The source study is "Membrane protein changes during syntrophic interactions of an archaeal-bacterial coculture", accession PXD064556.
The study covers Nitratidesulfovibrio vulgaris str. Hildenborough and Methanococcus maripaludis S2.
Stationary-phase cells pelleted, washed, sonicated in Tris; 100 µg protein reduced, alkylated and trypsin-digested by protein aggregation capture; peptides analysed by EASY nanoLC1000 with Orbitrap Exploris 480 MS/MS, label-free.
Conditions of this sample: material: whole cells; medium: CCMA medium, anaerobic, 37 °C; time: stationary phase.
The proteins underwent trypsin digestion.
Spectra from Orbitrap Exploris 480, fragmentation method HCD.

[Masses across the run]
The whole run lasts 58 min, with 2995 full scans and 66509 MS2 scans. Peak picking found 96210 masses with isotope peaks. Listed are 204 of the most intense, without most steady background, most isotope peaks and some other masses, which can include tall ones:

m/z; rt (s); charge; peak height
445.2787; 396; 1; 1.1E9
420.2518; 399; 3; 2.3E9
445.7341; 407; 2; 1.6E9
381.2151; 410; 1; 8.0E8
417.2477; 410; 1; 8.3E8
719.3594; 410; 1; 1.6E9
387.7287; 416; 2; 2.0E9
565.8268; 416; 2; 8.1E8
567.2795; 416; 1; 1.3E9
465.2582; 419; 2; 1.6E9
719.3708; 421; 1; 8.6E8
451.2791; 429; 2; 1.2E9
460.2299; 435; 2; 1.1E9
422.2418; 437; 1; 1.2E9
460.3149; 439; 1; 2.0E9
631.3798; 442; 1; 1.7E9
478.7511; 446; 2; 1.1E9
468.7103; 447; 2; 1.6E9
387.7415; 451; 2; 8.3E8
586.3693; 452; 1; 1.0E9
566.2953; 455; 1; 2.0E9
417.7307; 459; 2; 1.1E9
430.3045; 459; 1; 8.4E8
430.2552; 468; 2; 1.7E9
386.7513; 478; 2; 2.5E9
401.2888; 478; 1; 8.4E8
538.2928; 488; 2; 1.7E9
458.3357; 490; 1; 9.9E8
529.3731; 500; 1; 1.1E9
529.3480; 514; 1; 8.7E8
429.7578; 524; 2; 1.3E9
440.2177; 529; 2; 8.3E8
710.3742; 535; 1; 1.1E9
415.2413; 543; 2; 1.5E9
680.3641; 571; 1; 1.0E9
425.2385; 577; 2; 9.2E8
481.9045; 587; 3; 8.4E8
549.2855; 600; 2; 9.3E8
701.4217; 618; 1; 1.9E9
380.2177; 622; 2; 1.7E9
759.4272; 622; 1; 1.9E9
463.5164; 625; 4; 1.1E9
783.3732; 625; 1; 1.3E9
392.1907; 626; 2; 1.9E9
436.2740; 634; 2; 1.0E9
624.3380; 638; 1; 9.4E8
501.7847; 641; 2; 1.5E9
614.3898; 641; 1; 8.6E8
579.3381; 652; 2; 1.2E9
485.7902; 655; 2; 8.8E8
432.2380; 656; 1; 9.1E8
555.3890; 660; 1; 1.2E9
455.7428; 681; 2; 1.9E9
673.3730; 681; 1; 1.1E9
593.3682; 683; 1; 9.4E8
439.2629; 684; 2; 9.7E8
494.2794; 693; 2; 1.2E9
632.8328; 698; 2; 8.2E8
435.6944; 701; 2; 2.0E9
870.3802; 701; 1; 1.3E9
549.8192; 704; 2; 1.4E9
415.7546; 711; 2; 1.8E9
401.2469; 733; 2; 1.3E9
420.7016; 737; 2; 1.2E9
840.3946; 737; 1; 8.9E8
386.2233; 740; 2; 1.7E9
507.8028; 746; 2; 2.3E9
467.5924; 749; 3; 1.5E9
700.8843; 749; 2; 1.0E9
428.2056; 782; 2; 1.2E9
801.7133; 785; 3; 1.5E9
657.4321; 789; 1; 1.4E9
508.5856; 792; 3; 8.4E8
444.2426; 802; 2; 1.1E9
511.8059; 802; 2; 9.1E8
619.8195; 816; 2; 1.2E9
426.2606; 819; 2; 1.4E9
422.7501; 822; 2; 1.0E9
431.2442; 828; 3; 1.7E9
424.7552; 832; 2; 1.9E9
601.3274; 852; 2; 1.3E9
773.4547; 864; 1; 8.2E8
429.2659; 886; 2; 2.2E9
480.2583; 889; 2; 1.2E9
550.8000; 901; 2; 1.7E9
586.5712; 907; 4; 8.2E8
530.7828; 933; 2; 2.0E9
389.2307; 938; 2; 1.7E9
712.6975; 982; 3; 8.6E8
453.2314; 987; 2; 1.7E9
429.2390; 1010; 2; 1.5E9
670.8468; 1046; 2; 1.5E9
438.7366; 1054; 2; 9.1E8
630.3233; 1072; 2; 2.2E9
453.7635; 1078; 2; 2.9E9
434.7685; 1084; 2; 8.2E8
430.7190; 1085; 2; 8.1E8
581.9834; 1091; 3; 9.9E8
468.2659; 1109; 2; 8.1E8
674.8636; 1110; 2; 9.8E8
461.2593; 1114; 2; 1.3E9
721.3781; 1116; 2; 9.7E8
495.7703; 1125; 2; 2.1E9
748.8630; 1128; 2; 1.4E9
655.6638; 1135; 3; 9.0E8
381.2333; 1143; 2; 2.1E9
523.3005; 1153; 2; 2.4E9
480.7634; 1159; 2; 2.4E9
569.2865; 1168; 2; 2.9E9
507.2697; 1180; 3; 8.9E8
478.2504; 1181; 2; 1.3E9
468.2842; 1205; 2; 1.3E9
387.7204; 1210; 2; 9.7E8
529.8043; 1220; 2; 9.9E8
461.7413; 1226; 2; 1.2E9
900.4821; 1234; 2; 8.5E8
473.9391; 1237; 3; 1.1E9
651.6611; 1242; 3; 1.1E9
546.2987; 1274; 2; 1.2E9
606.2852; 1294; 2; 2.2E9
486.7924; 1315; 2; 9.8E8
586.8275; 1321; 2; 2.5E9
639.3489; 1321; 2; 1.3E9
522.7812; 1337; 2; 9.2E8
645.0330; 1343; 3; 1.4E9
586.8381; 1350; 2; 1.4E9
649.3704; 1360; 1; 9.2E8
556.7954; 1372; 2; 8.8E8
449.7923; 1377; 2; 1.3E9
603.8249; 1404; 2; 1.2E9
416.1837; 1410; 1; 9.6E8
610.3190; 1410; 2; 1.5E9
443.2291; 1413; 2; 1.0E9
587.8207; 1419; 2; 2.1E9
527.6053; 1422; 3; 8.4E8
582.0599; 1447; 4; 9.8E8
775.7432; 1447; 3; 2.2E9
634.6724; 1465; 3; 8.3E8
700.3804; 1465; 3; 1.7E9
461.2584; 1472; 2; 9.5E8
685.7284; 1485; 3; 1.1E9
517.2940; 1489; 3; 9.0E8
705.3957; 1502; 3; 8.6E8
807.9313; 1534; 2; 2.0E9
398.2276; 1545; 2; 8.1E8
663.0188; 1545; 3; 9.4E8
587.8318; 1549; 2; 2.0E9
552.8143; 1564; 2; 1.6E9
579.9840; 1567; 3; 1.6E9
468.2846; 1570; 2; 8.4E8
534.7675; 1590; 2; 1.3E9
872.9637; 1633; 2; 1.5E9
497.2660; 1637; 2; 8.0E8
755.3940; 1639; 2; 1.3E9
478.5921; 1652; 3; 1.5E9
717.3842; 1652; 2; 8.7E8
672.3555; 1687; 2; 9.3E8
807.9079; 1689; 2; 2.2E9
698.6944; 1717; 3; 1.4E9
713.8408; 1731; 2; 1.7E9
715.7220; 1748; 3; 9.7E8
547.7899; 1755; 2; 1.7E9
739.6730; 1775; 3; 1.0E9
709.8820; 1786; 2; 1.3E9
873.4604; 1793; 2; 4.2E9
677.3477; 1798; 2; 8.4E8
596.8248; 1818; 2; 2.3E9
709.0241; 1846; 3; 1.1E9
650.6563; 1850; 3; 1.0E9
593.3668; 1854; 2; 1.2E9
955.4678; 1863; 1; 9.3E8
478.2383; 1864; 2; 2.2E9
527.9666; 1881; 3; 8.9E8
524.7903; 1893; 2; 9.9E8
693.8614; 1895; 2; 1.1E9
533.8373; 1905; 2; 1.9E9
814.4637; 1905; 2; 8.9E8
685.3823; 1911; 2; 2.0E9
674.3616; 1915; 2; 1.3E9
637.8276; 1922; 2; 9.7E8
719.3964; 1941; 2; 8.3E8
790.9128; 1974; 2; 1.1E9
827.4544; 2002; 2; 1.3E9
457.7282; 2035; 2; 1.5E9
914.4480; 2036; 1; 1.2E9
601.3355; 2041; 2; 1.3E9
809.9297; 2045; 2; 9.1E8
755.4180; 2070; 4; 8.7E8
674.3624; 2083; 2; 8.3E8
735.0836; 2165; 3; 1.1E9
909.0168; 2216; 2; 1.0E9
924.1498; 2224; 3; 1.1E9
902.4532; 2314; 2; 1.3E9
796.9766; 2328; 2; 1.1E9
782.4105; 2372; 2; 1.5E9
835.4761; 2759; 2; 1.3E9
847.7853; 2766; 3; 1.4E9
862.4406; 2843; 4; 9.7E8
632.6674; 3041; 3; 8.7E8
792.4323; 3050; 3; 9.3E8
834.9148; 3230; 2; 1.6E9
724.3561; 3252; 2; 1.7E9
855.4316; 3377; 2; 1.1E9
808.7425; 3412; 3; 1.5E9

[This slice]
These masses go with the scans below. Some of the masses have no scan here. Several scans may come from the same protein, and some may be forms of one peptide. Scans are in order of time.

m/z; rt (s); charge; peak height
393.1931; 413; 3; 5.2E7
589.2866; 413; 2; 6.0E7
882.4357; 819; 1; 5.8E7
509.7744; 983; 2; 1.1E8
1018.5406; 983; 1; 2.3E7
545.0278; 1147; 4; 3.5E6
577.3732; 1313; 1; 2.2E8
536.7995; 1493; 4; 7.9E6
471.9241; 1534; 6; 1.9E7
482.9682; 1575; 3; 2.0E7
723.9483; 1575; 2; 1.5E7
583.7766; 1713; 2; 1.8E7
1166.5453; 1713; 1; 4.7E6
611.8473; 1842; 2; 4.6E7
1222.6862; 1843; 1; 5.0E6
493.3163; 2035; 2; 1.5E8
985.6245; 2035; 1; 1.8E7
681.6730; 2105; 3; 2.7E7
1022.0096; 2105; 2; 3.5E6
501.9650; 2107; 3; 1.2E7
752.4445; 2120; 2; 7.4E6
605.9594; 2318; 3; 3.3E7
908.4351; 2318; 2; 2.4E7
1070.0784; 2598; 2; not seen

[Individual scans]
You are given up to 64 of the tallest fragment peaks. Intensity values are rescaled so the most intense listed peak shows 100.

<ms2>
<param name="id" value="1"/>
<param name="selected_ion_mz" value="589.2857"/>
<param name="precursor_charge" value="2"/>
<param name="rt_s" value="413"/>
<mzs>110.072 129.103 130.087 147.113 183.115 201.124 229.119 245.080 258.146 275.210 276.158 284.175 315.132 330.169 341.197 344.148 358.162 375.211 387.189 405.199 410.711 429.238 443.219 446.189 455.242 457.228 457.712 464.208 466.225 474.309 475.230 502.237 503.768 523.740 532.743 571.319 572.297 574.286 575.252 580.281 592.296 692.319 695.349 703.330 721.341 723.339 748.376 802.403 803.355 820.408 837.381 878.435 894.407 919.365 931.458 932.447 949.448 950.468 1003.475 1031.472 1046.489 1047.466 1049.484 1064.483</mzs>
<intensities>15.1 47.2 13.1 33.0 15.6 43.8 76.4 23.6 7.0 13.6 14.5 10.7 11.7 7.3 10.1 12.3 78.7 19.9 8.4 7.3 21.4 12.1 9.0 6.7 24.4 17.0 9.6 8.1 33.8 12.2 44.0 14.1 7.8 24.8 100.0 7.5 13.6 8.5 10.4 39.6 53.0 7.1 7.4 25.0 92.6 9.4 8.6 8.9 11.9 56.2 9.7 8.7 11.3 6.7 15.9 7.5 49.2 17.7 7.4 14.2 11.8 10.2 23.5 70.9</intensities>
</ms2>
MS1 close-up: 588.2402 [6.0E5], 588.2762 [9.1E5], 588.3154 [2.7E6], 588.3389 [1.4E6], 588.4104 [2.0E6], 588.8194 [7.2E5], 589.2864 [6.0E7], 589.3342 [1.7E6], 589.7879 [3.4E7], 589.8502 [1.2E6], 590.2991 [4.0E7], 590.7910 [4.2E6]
Peptide: IDEVEHNGHK (99%)
From: Saccharopine dehydrogenase (lys1, Q72F00, Nitratidesulfovibrio vulgaris)
Peak labels:
110.072  Imm-H
129.103  y1-H2O
130.087  y1-NH3
147.113  y1
201.124  a2
229.119  b2
245.080  int DE
284.175  y2
330.169  a3
341.197  y3
344.148  int DEV
358.162  b3
410.711  y7++
429.238  a4
446.189  int HNGH
455.242  y4
457.228  b4
466.225  y8-H2O++
475.230  y8++
523.740  y9-H2O++
532.743  y9++
580.281  parent-H2O++
592.296  y5
703.330  y6-H2O
721.341  y6
723.339  b6
802.403  y7-H2O
820.408  y7
837.381  b7
894.407  b8
931.458  y8-H2O
949.448  y8
1031.472  b9
1046.489  y9-H2O
1047.466  y9-NH3
1064.483  y9

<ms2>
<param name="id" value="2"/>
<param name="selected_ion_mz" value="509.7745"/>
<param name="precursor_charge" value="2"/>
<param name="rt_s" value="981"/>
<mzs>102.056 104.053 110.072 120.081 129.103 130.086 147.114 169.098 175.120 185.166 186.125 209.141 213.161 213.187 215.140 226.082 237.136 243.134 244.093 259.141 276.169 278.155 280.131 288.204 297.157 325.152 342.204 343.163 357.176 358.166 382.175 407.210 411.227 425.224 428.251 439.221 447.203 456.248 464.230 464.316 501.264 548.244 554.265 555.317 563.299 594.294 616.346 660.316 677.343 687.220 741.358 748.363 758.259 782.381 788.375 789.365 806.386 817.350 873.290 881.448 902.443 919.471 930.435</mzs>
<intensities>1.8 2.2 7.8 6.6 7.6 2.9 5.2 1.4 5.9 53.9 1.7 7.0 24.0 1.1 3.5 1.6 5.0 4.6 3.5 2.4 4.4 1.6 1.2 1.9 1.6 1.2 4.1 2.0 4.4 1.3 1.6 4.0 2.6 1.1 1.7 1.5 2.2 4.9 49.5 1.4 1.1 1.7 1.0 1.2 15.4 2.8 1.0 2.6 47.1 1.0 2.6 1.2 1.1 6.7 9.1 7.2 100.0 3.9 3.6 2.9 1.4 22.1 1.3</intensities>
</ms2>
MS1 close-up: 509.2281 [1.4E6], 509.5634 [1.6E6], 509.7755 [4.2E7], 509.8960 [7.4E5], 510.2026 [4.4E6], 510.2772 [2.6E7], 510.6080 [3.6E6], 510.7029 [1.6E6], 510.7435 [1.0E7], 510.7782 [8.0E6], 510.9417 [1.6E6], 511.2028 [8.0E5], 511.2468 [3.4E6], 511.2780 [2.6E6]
Peptide: VLENVGMTR (99%)
From: Saccharopine dehydrogenase (lys1, Q72F00, Nitratidesulfovibrio vulgaris)
Peak labels:
102.056  Imm-E
104.053  Imm-M
175.120  y1
185.166  a2
213.161  b2
215.140  int LE-CO
226.082  int EN-H2O
243.134  int LE
244.093  int EN
259.141  y2-NH3
276.169  y2
325.152  int ENV-H2O
342.204  b3
343.163  int ENV
357.176  int LEN
407.210  y3
428.251  a4
439.221  b4-NH3
447.203  y4-NH3
456.248  b4
464.230  y4
501.264  parent-NH3++
555.317  b5
563.299  y5
660.316  y6-NH3
677.343  y6
788.375  y7-H2O
789.365  y7-NH3
806.386  y7
902.443  y8-NH3
919.471  y8
Probable second peptide in the scan: HVVEEFMK (2+, m/z 509.76): y1 147.114, b2 237.136, y2 278.155, y3 425.224, y4 554.265, b5 594.294, b6 741.358, y6 782.381, y7 881.448

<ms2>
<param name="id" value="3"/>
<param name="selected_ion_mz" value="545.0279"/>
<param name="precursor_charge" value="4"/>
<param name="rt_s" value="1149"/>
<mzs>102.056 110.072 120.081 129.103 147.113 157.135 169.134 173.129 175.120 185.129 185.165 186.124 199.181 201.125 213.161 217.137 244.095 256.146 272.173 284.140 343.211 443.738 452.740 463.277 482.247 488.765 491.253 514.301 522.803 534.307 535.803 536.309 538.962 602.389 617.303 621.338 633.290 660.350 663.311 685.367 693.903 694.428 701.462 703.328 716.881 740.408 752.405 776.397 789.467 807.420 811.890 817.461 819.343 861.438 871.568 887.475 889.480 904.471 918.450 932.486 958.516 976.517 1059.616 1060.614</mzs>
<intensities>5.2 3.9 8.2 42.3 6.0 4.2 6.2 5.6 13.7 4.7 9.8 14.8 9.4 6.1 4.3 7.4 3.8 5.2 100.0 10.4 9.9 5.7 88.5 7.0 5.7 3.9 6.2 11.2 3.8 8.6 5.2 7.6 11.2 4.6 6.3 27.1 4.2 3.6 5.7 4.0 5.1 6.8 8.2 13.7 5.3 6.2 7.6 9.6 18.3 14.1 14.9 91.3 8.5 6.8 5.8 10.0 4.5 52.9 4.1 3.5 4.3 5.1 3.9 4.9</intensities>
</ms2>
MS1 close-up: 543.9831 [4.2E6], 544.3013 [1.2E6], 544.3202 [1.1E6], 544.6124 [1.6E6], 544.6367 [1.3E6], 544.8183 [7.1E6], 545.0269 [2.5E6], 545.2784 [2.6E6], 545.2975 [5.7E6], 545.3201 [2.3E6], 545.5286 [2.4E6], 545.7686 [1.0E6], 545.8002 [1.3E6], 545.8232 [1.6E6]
Peptide: VLENVGMTRIDEVEHNGHK (90%)
From: Saccharopine dehydrogenase (lys1, Q72F00, Nitratidesulfovibrio vulgaris)
Peak labels:
102.056  Imm-E
110.072  Imm-H
129.103  y1-H2O
147.113  y1
185.165  a2
213.161  b2
703.328  y6-H2O
811.890  y14++
861.438  y15++
918.450  y16++

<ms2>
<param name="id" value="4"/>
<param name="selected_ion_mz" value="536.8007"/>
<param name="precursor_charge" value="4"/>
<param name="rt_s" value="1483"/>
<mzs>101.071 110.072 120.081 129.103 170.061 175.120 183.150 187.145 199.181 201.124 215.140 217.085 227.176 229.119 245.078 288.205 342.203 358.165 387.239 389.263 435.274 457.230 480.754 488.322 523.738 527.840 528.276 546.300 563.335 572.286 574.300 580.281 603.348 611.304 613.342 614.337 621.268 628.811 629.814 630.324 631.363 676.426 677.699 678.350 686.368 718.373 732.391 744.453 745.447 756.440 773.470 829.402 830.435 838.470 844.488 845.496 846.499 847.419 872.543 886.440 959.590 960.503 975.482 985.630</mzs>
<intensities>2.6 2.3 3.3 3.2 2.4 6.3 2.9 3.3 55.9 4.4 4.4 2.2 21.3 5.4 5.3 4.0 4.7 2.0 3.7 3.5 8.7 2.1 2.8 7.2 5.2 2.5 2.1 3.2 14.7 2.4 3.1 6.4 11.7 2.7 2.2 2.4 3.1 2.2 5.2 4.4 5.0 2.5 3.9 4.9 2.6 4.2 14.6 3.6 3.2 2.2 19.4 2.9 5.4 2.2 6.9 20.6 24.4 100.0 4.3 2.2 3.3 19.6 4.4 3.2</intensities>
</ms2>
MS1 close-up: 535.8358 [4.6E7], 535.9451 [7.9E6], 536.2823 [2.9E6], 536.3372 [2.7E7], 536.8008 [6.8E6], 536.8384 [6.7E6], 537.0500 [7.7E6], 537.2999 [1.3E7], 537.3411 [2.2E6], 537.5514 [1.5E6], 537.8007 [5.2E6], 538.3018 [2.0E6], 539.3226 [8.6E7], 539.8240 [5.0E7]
Relative to scan 1, the neutral mass is about 966.62 Da heavier. The peaks in common include that scan's b2, b3 and b4.
Peptide: IDEVEHNGHKIVPIQFLR (99%)
From: Saccharopine dehydrogenase (lys1, Q72F00, Nitratidesulfovibrio vulgaris)
Peak labels:
101.071  Imm-Q
110.072  Imm-H
120.081  Imm-F
175.120  y1
201.124  a2
229.119  b2
288.205  y2
358.165  b3
387.239  y6++
435.274  y3
457.230  b4
546.300  y4-NH3
563.335  y4
580.281  b10++
676.426  y5
677.699  y17+++
686.368  b12++
756.440  y6-NH3
773.470  y6
844.488  y14++
872.543  y7
985.630  y8

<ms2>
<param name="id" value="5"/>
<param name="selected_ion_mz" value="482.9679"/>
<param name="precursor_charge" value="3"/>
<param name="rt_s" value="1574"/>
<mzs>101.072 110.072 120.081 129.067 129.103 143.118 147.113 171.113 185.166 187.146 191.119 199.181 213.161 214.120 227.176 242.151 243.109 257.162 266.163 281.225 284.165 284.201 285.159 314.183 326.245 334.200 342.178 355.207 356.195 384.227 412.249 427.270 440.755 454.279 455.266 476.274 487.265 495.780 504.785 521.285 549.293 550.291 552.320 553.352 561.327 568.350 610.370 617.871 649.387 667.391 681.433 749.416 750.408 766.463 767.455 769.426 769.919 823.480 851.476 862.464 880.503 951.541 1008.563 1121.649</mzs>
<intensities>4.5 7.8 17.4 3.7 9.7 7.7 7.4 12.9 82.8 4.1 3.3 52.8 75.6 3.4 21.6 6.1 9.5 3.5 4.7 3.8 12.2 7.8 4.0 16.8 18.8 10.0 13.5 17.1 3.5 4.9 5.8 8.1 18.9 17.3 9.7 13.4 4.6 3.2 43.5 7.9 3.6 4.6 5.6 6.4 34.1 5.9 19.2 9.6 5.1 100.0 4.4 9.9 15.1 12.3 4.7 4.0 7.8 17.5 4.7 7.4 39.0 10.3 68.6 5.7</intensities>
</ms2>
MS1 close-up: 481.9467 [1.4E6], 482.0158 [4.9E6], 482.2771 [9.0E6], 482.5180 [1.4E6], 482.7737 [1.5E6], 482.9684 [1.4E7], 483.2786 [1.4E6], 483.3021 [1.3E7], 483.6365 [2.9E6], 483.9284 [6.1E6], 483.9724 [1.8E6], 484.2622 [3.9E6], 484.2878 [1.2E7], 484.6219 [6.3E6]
Peptide: VLIIGAGGVGGVVAHK (99%)
From: Saccharopine dehydrogenase (lys1, Q72F00, Nitratidesulfovibrio vulgaris)
Peak labels:
101.072  int GA-CO
110.072  Imm-H
129.067  int GA
129.103  y1-H2O
143.118  int IG-CO
147.113  y1
171.113  int IG
185.166  a2
199.181  int LI-CO
213.161  b2
214.120  int GGV
227.176  int LI
242.151  int IGA
243.109  int GAGG
266.163  y2-H2O
285.159  int AGGV
326.245  b3
334.200  y7++
355.207  y3
412.249  y9++
440.755  y10++
454.279  y4
476.274  y11++
504.785  y12++
553.352  y5
561.327  y13++
610.370  y6
617.871  y14++
667.391  y7
681.433  b8
766.463  y8
823.480  y9
880.503  y10
951.541  y11
1008.563  y12
1121.649  y13

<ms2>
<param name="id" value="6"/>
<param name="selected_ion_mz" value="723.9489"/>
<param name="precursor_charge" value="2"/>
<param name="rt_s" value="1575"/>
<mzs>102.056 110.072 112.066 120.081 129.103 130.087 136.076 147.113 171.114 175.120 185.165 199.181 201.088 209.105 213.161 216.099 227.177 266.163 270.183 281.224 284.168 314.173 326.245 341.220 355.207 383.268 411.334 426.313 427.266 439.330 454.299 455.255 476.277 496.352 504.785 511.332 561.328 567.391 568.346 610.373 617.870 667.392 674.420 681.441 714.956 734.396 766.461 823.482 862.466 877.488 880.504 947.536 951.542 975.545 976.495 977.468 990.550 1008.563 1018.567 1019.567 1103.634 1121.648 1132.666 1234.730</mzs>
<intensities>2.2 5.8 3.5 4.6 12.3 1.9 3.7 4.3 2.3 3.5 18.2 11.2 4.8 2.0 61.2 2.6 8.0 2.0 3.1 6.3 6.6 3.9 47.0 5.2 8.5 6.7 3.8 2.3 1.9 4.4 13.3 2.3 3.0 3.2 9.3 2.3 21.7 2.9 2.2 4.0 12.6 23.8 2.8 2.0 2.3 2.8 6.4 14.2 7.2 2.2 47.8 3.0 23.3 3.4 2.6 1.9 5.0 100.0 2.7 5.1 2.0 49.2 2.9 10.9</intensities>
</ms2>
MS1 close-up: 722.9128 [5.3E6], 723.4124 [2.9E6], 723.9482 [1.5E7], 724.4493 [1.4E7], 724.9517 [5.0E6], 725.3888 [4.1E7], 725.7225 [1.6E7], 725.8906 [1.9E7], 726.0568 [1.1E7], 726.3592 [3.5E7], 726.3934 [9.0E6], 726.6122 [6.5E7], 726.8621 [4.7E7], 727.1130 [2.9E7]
Same neutral mass as scan 5, at another charge and at about the same time. Recurring here: that scan's y10, y11, y11++, y12, y12++, y13, y13++ and y14++.
Peptide: VLIIGAGGVGGVVAHK (99%)
From: Saccharopine dehydrogenase (lys1, Q72F00, Nitratidesulfovibrio vulgaris)
Peak labels:
110.072  Imm-H
129.103  y1-H2O
130.087  y1-NH3
147.113  y1
171.114  int IG
185.165  a2
199.181  int LI-CO
209.105  int AH
213.161  b2
227.177  int LI
266.163  y2-H2O
270.183  int VVA
326.245  b3
355.207  y3
411.334  a4
439.330  b4
476.277  y11++
496.352  b5
504.785  y12++
561.328  y13++
567.391  b6
610.373  y6
617.870  y14++
667.392  y7
766.461  y8
823.482  y9
880.504  y10
951.542  y11
1008.563  y12
1121.648  y13
1234.730  y14

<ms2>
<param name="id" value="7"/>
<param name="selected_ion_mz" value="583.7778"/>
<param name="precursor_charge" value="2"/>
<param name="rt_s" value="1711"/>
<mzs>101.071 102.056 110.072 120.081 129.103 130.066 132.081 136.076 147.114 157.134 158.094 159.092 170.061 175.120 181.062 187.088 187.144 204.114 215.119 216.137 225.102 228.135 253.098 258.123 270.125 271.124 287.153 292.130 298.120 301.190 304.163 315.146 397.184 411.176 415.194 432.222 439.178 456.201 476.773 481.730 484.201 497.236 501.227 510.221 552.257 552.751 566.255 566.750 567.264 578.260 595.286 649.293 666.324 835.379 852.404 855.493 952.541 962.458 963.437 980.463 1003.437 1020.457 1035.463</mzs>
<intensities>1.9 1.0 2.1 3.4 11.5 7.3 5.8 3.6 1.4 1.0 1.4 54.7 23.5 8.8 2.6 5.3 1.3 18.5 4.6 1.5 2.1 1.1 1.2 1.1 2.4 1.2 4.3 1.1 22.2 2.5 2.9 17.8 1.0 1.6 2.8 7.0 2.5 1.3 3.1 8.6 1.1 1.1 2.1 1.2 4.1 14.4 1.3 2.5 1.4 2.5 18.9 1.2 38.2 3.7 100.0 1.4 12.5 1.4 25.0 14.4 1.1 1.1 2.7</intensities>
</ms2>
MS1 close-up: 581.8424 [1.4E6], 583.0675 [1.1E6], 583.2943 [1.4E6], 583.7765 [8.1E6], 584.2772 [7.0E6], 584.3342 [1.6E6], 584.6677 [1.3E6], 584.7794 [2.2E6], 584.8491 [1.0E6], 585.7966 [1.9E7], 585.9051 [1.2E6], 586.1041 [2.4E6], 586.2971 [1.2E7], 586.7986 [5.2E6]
Peptide: WQWAYQER (99%)
From: Saccharopine dehydrogenase (lys1, Q72F00, Nitratidesulfovibrio vulgaris)
Peak labels:
101.071  Imm-Q
102.056  Imm-E
136.076  Imm-Y
158.094  y1-NH3
159.092  Imm-W
175.120  y1
258.123  int WA
287.153  a2
292.130  int YQ
298.120  b2-NH3
304.163  y2
315.146  b2
415.194  y3-NH3
432.222  y3
481.730  y7-H2O++
484.201  b3-NH3
501.227  b3
578.260  y4-NH3
595.286  y4
649.293  y5-NH3
666.324  y5
835.379  y6-NH3
852.404  y6
962.458  y7-H2O
963.437  y7-NH3
980.463  y7

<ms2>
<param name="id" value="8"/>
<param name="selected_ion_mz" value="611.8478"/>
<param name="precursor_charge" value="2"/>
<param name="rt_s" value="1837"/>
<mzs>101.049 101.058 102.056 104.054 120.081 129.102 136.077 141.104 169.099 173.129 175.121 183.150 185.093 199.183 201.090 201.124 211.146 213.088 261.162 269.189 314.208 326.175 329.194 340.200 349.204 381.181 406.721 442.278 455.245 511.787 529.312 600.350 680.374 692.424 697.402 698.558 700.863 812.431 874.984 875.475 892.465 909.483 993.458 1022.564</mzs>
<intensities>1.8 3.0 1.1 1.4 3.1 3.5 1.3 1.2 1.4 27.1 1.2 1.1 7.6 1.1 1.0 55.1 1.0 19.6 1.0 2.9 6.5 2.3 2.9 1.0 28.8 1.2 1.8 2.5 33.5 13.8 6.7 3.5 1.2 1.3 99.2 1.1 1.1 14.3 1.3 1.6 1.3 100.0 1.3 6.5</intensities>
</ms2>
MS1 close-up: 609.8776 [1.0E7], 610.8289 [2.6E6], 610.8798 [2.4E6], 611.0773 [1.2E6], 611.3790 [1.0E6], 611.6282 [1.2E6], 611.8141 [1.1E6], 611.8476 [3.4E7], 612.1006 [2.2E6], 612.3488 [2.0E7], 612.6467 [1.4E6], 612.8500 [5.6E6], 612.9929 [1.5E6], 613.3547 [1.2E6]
Peptide: SLLPDPASLGPR (99%)
From: Saccharopine dehydrogenase (lys1, Q72F00, Nitratidesulfovibrio vulgaris)
Peak labels:
141.104  int PA-CO
169.099  int PA
173.129  a2
175.121  y1
183.150  int LP-CO
185.093  int PD-CO
201.124  b2
211.146  int LP
213.088  int PD
314.208  b3
326.175  int LPD
329.194  y3
340.200  y7-H2O++
349.204  y7++
381.181  int PDPA
406.721  y8++
442.278  y4
455.245  y9++
511.787  y10++
529.312  y5
600.350  y6
680.374  y7-NH3
697.402  y7
812.431  y8
892.465  y9-NH3
909.483  y9
1022.564  y10

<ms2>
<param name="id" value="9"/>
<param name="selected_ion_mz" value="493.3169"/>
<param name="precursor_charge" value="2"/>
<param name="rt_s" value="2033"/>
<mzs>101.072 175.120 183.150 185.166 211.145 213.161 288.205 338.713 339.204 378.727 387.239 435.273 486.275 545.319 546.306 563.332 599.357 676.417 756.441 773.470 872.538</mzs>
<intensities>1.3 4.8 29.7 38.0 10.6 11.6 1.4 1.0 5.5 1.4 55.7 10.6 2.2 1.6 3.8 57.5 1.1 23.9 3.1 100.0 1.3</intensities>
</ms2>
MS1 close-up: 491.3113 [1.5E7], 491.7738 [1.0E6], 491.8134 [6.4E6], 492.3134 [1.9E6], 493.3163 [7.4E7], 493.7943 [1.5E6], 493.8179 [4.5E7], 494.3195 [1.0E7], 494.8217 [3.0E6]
Compared with scan 4, this peptide measures about 1158.55 Da lighter. Shared peaks include scan 4's y1, y2, y3, y4, y5, y6, y6++ and y7.
Peptide: IVPIQFLR (99%)
From: Saccharopine dehydrogenase (lys1, Q72F00, Nitratidesulfovibrio vulgaris)
Peak labels:
101.072  Imm-Q
175.120  y1
183.150  int PI-CO
185.166  a2
211.145  int PI
213.161  b2
288.205  y2
338.713  y5++
339.204  int PIQ
378.727  y6-NH3++
387.239  y6++
435.273  y3
486.275  int PIQF
545.319  y4-H2O
546.306  y4-NH3
563.332  y4
599.357  int PIQFL
676.417  y5
756.441  y6-NH3
773.470  y6
872.538  y7

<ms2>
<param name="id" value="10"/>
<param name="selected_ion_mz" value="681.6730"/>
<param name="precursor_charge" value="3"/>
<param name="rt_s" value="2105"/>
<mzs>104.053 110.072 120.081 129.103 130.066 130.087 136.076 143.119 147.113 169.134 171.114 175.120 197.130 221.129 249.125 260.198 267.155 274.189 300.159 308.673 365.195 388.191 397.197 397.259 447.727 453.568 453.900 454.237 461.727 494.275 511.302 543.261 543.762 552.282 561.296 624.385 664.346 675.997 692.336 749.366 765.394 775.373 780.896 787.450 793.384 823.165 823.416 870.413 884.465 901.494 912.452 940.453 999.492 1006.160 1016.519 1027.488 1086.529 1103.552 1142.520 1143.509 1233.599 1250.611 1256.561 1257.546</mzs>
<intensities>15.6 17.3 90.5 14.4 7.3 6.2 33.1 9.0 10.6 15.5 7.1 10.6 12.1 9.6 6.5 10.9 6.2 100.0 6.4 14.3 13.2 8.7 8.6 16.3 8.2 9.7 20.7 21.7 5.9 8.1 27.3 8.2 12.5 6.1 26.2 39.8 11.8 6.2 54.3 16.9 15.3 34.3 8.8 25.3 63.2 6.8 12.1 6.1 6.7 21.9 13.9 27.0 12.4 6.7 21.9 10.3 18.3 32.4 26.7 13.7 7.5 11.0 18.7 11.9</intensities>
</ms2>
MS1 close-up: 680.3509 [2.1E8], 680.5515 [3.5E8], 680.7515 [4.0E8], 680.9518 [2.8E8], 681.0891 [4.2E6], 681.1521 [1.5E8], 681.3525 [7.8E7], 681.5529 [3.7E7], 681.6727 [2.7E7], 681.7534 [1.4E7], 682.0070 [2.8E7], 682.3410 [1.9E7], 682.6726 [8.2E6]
Peptide: ARFWMTFSDNYLNHLK (99%)
From: Saccharopine dehydrogenase (lys1, Q72F00, Nitratidesulfovibrio vulgaris)
Peak labels:
104.053  Imm-M
110.072  Imm-H
120.081  Imm-F
129.103  y1-H2O
130.087  y1-NH3
136.076  Imm-Y
147.113  y1
221.129  int TF-CO
249.125  int TF
260.198  y2
365.195  int LNH
388.191  b6-H2O++
397.197  b6++
397.259  y3
461.727  b7-H2O++
494.275  y4-NH3
511.302  y4
543.762  y9-NH3++
552.282  y9++
561.296  b4
624.385  y5
664.346  a5
675.997  parent-NH3+++
692.336  b5
765.394  a6
775.373  b6-H2O
787.450  y6
793.384  b6
884.465  y7-NH3
901.494  y7
940.453  b7
999.492  y8-NH3
1016.519  y8
1027.488  b8
1086.529  y9-NH3
1103.552  y9
1142.520  b9
1233.599  y10-NH3
1250.611  y10
1256.561  b10

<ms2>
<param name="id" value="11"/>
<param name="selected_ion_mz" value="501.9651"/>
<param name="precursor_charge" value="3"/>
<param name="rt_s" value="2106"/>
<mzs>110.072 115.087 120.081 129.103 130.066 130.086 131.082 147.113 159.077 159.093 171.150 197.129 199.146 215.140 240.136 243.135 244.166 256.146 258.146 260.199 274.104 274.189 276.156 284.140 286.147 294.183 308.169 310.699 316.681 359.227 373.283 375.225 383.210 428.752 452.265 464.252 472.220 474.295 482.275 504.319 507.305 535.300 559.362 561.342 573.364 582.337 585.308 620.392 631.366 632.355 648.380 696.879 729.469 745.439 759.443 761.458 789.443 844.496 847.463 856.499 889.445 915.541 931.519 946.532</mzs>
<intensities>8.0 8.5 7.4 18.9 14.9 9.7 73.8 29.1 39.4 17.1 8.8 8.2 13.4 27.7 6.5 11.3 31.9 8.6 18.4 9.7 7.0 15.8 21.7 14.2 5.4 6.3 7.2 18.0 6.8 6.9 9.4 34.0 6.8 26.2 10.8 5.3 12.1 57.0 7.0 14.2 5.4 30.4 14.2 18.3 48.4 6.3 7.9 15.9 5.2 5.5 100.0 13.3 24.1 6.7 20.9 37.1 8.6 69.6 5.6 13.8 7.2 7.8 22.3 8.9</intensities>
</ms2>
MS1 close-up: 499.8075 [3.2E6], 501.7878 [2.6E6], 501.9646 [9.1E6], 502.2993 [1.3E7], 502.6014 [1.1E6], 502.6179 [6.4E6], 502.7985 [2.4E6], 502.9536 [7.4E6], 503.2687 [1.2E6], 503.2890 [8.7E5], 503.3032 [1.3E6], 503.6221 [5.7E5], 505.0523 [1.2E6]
Peptide: LNLHGLPWVVVEK (99%)
From: Saccharopine dehydrogenase (lys1, Q72F00, Nitratidesulfovibrio vulgaris)
Peak labels:
110.072  Imm-H
129.103  y1-H2O
130.086  y1-NH3
147.113  y1
159.093  Imm-W
171.150  int VV-CO
199.146  int VV
256.146  int PW-CO
258.146  y2-H2O
276.156  y2
284.140  int PW
375.225  y3
383.210  int PWV
428.752  y7++
474.295  y4
482.275  int PWVV
507.305  a5
535.300  b5
573.364  y5
582.337  y10++
620.392  a6
648.380  b6
745.439  b7
759.443  y6
856.499  y7
931.519  b8

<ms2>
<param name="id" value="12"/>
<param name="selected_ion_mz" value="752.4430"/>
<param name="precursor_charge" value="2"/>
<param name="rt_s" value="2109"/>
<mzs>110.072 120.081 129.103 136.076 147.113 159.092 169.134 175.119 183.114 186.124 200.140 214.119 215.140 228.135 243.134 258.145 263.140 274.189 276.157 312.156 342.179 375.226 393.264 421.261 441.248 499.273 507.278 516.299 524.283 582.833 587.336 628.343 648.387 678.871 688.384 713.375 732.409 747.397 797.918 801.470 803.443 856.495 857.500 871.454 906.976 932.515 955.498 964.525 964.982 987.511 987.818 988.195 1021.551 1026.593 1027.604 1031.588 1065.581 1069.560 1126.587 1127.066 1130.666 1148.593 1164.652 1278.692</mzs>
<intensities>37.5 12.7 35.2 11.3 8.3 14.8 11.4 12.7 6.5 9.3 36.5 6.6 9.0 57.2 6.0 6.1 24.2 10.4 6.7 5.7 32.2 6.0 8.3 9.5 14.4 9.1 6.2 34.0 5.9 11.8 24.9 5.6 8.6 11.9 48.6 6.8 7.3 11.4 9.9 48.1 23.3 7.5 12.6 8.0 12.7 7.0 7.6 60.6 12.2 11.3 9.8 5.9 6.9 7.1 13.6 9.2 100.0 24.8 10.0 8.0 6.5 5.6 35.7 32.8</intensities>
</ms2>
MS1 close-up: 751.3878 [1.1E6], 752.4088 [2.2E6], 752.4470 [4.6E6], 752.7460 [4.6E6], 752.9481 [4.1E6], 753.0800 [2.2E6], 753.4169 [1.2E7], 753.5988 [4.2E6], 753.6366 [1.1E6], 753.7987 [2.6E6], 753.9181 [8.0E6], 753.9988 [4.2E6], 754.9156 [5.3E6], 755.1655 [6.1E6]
The same neutral mass as scan 11, at another charge and at about the same time. Shared peaks include that scan's b6, y1, y2, y3 and y7.
Peptide: LNLHGLPWVVVEK (99%)
From: Saccharopine dehydrogenase (lys1, Q72F00, Nitratidesulfovibrio vulgaris)
Peak labels:
110.072  Imm-H
129.103  y1-H2O
147.113  y1
159.092  Imm-W
200.140  a2
228.135  b2
258.145  y2-H2O
276.157  y2
375.226  y3
507.278  b9-NH3++
648.387  b6
856.495  y7
1026.593  y9

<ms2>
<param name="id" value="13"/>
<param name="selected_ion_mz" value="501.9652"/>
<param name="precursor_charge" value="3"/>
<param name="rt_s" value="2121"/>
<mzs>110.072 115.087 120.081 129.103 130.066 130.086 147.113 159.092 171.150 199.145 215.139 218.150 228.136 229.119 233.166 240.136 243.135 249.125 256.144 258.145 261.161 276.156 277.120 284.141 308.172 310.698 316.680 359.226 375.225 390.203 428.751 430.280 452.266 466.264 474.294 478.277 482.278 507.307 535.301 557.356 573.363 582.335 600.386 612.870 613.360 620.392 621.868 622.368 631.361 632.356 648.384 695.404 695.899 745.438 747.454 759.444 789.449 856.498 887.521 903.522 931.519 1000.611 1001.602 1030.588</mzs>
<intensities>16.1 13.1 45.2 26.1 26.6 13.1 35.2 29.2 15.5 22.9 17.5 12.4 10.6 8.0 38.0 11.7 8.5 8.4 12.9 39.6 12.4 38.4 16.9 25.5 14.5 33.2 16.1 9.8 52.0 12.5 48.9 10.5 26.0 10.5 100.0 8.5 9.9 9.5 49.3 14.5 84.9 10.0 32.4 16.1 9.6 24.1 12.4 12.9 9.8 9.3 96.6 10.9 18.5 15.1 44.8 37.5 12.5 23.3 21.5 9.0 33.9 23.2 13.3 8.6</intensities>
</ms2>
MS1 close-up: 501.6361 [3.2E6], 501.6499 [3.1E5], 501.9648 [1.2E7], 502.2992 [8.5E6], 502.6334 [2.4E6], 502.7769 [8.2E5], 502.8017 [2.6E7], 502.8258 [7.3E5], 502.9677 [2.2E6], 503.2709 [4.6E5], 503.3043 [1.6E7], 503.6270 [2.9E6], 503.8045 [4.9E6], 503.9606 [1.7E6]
Same precursor as scan 11 and at about the same time. Recurring here: that scan's y2, y3, y4, y5, y6, y7, y7++ and y10++.
Peptide: LNLHGLPWVVVEK (99%)
From: Saccharopine dehydrogenase (lys1, Q72F00, Nitratidesulfovibrio vulgaris)
Peak labels:
110.072  Imm-H
129.103  y1-H2O
130.086  y1-NH3
147.113  y1
159.092  Imm-W
171.150  int VV-CO
199.145  int VV
228.136  b2
229.119  int VE
256.144  int PW-CO
258.145  y2-H2O
276.156  y2
284.141  int PW
308.172  int LHG
375.225  y3
428.751  y7++
466.264  b8++
474.294  y4
478.277  b4
482.278  int PWVV
507.307  a5
535.301  b5
573.363  y5
582.335  y10++
620.392  a6
631.361  b6-NH3
648.384  b6
695.899  y12++
745.438  b7
759.444  y6
856.498  y7
903.522  a8
931.519  b8
1030.588  b9

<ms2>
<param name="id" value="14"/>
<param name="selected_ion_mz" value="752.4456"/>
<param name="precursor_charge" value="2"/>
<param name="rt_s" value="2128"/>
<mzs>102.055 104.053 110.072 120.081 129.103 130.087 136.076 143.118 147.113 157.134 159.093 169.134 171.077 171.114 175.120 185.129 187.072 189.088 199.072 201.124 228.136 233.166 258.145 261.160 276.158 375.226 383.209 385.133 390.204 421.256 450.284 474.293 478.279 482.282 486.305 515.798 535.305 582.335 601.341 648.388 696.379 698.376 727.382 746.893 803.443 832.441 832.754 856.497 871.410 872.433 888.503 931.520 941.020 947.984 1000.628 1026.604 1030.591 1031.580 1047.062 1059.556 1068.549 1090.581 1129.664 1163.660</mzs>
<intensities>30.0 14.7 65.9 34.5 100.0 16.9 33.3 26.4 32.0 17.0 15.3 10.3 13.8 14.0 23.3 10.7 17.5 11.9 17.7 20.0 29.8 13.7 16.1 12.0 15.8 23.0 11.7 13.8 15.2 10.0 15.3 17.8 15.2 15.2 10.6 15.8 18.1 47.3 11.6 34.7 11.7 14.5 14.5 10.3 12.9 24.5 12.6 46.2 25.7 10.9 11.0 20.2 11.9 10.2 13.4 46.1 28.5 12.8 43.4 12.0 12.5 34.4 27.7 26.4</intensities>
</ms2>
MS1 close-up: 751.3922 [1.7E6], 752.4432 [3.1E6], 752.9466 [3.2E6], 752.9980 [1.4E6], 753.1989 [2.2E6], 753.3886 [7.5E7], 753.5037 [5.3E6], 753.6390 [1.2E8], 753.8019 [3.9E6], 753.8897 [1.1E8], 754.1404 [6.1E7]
Same neutral mass as scan 13, at another charge and at about the same time. Recurring here: that scan's b8, b9, y1, y2, y3, y4, y7 and y10++.
Peptide: LNLHGLPWVVVEK (99%)
From: Saccharopine dehydrogenase (lys1, Q72F00, Nitratidesulfovibrio vulgaris)
Peak labels:
102.055  Imm-E
110.072  Imm-H
129.103  y1-H2O
130.087  y1-NH3
143.118  int GL-CO
147.113  y1
159.093  Imm-W
171.114  int GL
228.136  b2
258.145  y2-H2O
276.158  y2
375.226  y3
383.209  int PWV
421.256  int LHGL
450.284  a4
474.293  y4
478.279  b4
482.282  int PWVV
515.798  b9++
535.305  b5
582.335  y10++
648.388  b6
856.497  y7
931.520  b8
1026.604  y9
1030.591  b9
1129.664  b10
1163.660  y10

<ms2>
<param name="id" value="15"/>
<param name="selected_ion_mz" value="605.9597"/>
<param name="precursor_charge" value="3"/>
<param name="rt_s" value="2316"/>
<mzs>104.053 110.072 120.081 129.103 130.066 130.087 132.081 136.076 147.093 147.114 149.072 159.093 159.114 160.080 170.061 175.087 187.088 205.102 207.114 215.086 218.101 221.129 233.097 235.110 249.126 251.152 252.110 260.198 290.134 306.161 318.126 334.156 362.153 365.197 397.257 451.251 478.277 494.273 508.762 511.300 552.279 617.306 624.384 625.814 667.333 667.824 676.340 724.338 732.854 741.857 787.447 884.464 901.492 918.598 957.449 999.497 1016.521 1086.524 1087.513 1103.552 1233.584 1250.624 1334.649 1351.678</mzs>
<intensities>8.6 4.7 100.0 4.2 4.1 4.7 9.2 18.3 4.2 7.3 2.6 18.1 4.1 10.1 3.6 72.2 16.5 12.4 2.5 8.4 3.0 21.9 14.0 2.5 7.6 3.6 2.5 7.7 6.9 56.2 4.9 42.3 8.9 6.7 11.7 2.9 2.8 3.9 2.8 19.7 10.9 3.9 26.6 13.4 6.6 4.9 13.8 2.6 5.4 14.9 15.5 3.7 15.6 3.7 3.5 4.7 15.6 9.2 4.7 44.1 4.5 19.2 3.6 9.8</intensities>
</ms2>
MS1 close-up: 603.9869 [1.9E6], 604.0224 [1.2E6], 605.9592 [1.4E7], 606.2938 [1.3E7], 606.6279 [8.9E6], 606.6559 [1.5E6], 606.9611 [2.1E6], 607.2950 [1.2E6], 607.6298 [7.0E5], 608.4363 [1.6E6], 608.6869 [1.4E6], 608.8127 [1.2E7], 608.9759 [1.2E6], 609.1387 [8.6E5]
Compared with scan 10, the neutral mass is about 227.14 Da lighter. The peaks in common include scan 10's y4, y5, y6, y7, y8, y9, y9++ and y10. Moved by the same mass: scan 10's b4 to 334.156 (b2 here).
Peptide: FWMTFSDNYLNHLK (99%)
From: Saccharopine dehydrogenase (lys1, Q72F00, Nitratidesulfovibrio vulgaris)
Peak labels:
104.053  Imm-M
110.072  Imm-H
120.081  Imm-F
129.103  y1-H2O
130.087  y1-NH3
136.076  Imm-Y
147.114  y1
159.093  Imm-W
205.102  int MT-CO
207.114  int FS-CO
215.086  int MT-H2O
221.129  int TF-CO
233.097  int MT
235.110  int FS
249.126  int TF
251.152  int HL
252.110  int NH
260.198  y2
290.134  int WM-CO
306.161  a2
318.126  int WM
334.156  b2
365.197  int LNH
397.257  y3
451.251  y7++
478.277  int LNHL
494.273  y4-NH3
508.762  y8++
511.300  y4
552.279  y9++
617.306  y10-NH3++
624.384  y5
625.814  y10++
667.333  y11-H2O++
667.824  y11-NH3++
676.340  y11++
732.854  y12-H2O++
741.857  y12++
787.447  y6
884.464  y7-NH3
901.492  y7
999.497  y8-NH3
1016.521  y8
1086.524  y9-NH3
1103.552  y9
1233.584  y10-NH3
1250.624  y10
1334.649  y11-NH3
1351.678  y11

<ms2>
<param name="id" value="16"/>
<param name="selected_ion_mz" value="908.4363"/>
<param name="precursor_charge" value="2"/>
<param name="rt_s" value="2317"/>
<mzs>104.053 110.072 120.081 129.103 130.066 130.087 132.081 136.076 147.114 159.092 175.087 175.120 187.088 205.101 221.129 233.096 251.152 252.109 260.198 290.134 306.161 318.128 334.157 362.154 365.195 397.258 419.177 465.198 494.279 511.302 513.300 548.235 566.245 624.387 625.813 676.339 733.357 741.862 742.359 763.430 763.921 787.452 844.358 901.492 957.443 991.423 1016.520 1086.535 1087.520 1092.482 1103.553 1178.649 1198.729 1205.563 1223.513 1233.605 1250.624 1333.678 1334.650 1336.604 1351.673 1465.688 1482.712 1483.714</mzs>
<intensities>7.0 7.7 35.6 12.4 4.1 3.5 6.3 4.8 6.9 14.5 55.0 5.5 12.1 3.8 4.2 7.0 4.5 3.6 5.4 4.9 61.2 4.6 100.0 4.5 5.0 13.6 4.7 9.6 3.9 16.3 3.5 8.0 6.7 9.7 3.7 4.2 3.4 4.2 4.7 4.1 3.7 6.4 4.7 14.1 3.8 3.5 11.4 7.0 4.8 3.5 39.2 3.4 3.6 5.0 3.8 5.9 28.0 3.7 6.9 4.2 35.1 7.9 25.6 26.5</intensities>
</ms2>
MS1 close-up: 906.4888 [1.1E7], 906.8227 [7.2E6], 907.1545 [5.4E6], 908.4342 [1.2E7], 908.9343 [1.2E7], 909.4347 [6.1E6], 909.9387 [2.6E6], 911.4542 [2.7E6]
Same neutral mass as scan 15, in a different charge state and at about the same time. The peaks in common include that scan's y7, y8, y9, y10, y10++, y11, y11++ and y12++.
Peptide: FWMTFSDNYLNHLK (99%)
From: Saccharopine dehydrogenase (lys1, Q72F00, Nitratidesulfovibrio vulgaris)
Peak labels:
104.053  Imm-M
110.072  Imm-H
120.081  Imm-F
129.103  y1-H2O
130.087  y1-NH3
136.076  Imm-Y
147.114  y1
159.092  Imm-W
205.101  int MT-CO
233.096  int MT
251.152  int HL
252.109  int NH
260.198  y2
290.134  int WM-CO
306.161  a2
318.128  int WM
334.157  b2
365.195  int LNH
397.258  y3
419.177  int WMT
465.198  b3
494.279  y4-NH3
511.302  y4
548.235  b4-H2O
566.245  b4
624.387  y5
625.813  y10++
676.339  y11++
741.862  y12++
742.359  y12++ isotope
787.452  y6
901.492  y7
1016.520  y8
1086.535  y9-NH3
1103.553  y9
1233.605  y10-NH3
1250.624  y10
1334.650  y11-NH3
1351.673  y11
1465.688  y12-NH3
1482.712  y12
1483.714  y12 isotope

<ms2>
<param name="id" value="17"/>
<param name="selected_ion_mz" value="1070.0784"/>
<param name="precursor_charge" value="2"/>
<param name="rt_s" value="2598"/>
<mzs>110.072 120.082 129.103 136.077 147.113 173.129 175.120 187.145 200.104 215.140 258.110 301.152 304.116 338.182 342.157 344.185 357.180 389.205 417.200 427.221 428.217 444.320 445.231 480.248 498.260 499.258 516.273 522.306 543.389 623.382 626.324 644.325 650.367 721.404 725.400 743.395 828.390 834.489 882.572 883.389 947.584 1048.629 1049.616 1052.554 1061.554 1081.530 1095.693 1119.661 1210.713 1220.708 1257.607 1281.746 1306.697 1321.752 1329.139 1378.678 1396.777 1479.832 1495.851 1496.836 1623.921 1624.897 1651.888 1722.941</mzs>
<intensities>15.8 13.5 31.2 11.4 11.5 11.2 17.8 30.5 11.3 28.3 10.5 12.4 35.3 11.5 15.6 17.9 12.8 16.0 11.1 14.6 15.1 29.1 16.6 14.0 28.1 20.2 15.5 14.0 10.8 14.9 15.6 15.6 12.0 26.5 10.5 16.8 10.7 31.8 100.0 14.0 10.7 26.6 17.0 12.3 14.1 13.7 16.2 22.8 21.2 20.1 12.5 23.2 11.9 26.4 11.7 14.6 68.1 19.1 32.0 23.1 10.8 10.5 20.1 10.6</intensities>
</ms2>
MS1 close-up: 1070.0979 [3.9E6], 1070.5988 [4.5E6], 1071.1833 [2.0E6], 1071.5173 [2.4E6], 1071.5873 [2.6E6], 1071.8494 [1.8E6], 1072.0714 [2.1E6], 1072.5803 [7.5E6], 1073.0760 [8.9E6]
Peptide: TIETAQVDADNVPELVALIK (90%)
From: Saccharopine dehydrogenase (lys1, Q72F00, Nitratidesulfovibrio vulgaris)
Peak labels:
129.103  y1-H2O
147.113  y1
187.145  a2
200.104  int AQ
215.140  b2
301.152  int TAQ
344.185  b3
427.221  b4-H2O
444.320  y4
445.231  b4
498.260  b5-H2O
516.273  b5
543.389  y5
623.382  int PELVAL
626.324  b6-H2O
644.325  b6
743.395  b7
882.572  y8
1095.693  y10
1210.713  y11
1257.607  b12
1281.746  y12
1396.777  y13
1495.851  y14
1623.921  y15

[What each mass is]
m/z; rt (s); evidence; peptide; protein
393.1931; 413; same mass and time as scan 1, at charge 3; IDEVEHNGHK; lys1
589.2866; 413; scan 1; IDEVEHNGHK; lys1
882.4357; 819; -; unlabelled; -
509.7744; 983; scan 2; VLENVGMTR; lys1
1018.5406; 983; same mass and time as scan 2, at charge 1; VLENVGMTR; lys1
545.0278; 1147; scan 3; VLENVGMTRIDEVEHNGHK; lys1
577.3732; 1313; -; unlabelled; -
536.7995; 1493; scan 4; IDEVEHNGHKIVPIQFLR; lys1
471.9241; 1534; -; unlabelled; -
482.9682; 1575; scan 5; VLIIGAGGVGGVVAHK; lys1
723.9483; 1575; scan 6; VLIIGAGGVGGVVAHK; lys1
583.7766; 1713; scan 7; WQWAYQER; lys1
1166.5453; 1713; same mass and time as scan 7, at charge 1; WQWAYQER; lys1
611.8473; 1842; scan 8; SLLPDPASLGPR; lys1
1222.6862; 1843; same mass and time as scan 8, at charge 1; SLLPDPASLGPR; lys1
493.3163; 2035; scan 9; IVPIQFLR; lys1
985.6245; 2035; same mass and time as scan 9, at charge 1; IVPIQFLR; lys1
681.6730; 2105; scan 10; ARFWMTFSDNYLNHLK; lys1
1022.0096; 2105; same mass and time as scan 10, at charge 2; ARFWMTFSDNYLNHLK; lys1
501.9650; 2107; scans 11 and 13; LNLHGLPWVVVEK; lys1
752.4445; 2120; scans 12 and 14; LNLHGLPWVVVEK; lys1
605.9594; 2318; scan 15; FWMTFSDNYLNHLK; lys1
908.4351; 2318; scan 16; FWMTFSDNYLNHLK; lys1
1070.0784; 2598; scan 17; TIETAQVDADNVPELVALIK; lys1

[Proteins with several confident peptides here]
- Scans 1, 2, 3, 4, 5, 6, 7, 8, 9, 10, 11, 12, 13, 14, 15, 16 and 17: 12 peptides of Saccharopine dehydrogenase (lys1, Q72F00, Nitratidesulfovibrio vulgaris). These scans cover residues 4-19, 54-73, 121-128, 248-302 and 384-396 of its 396 residues.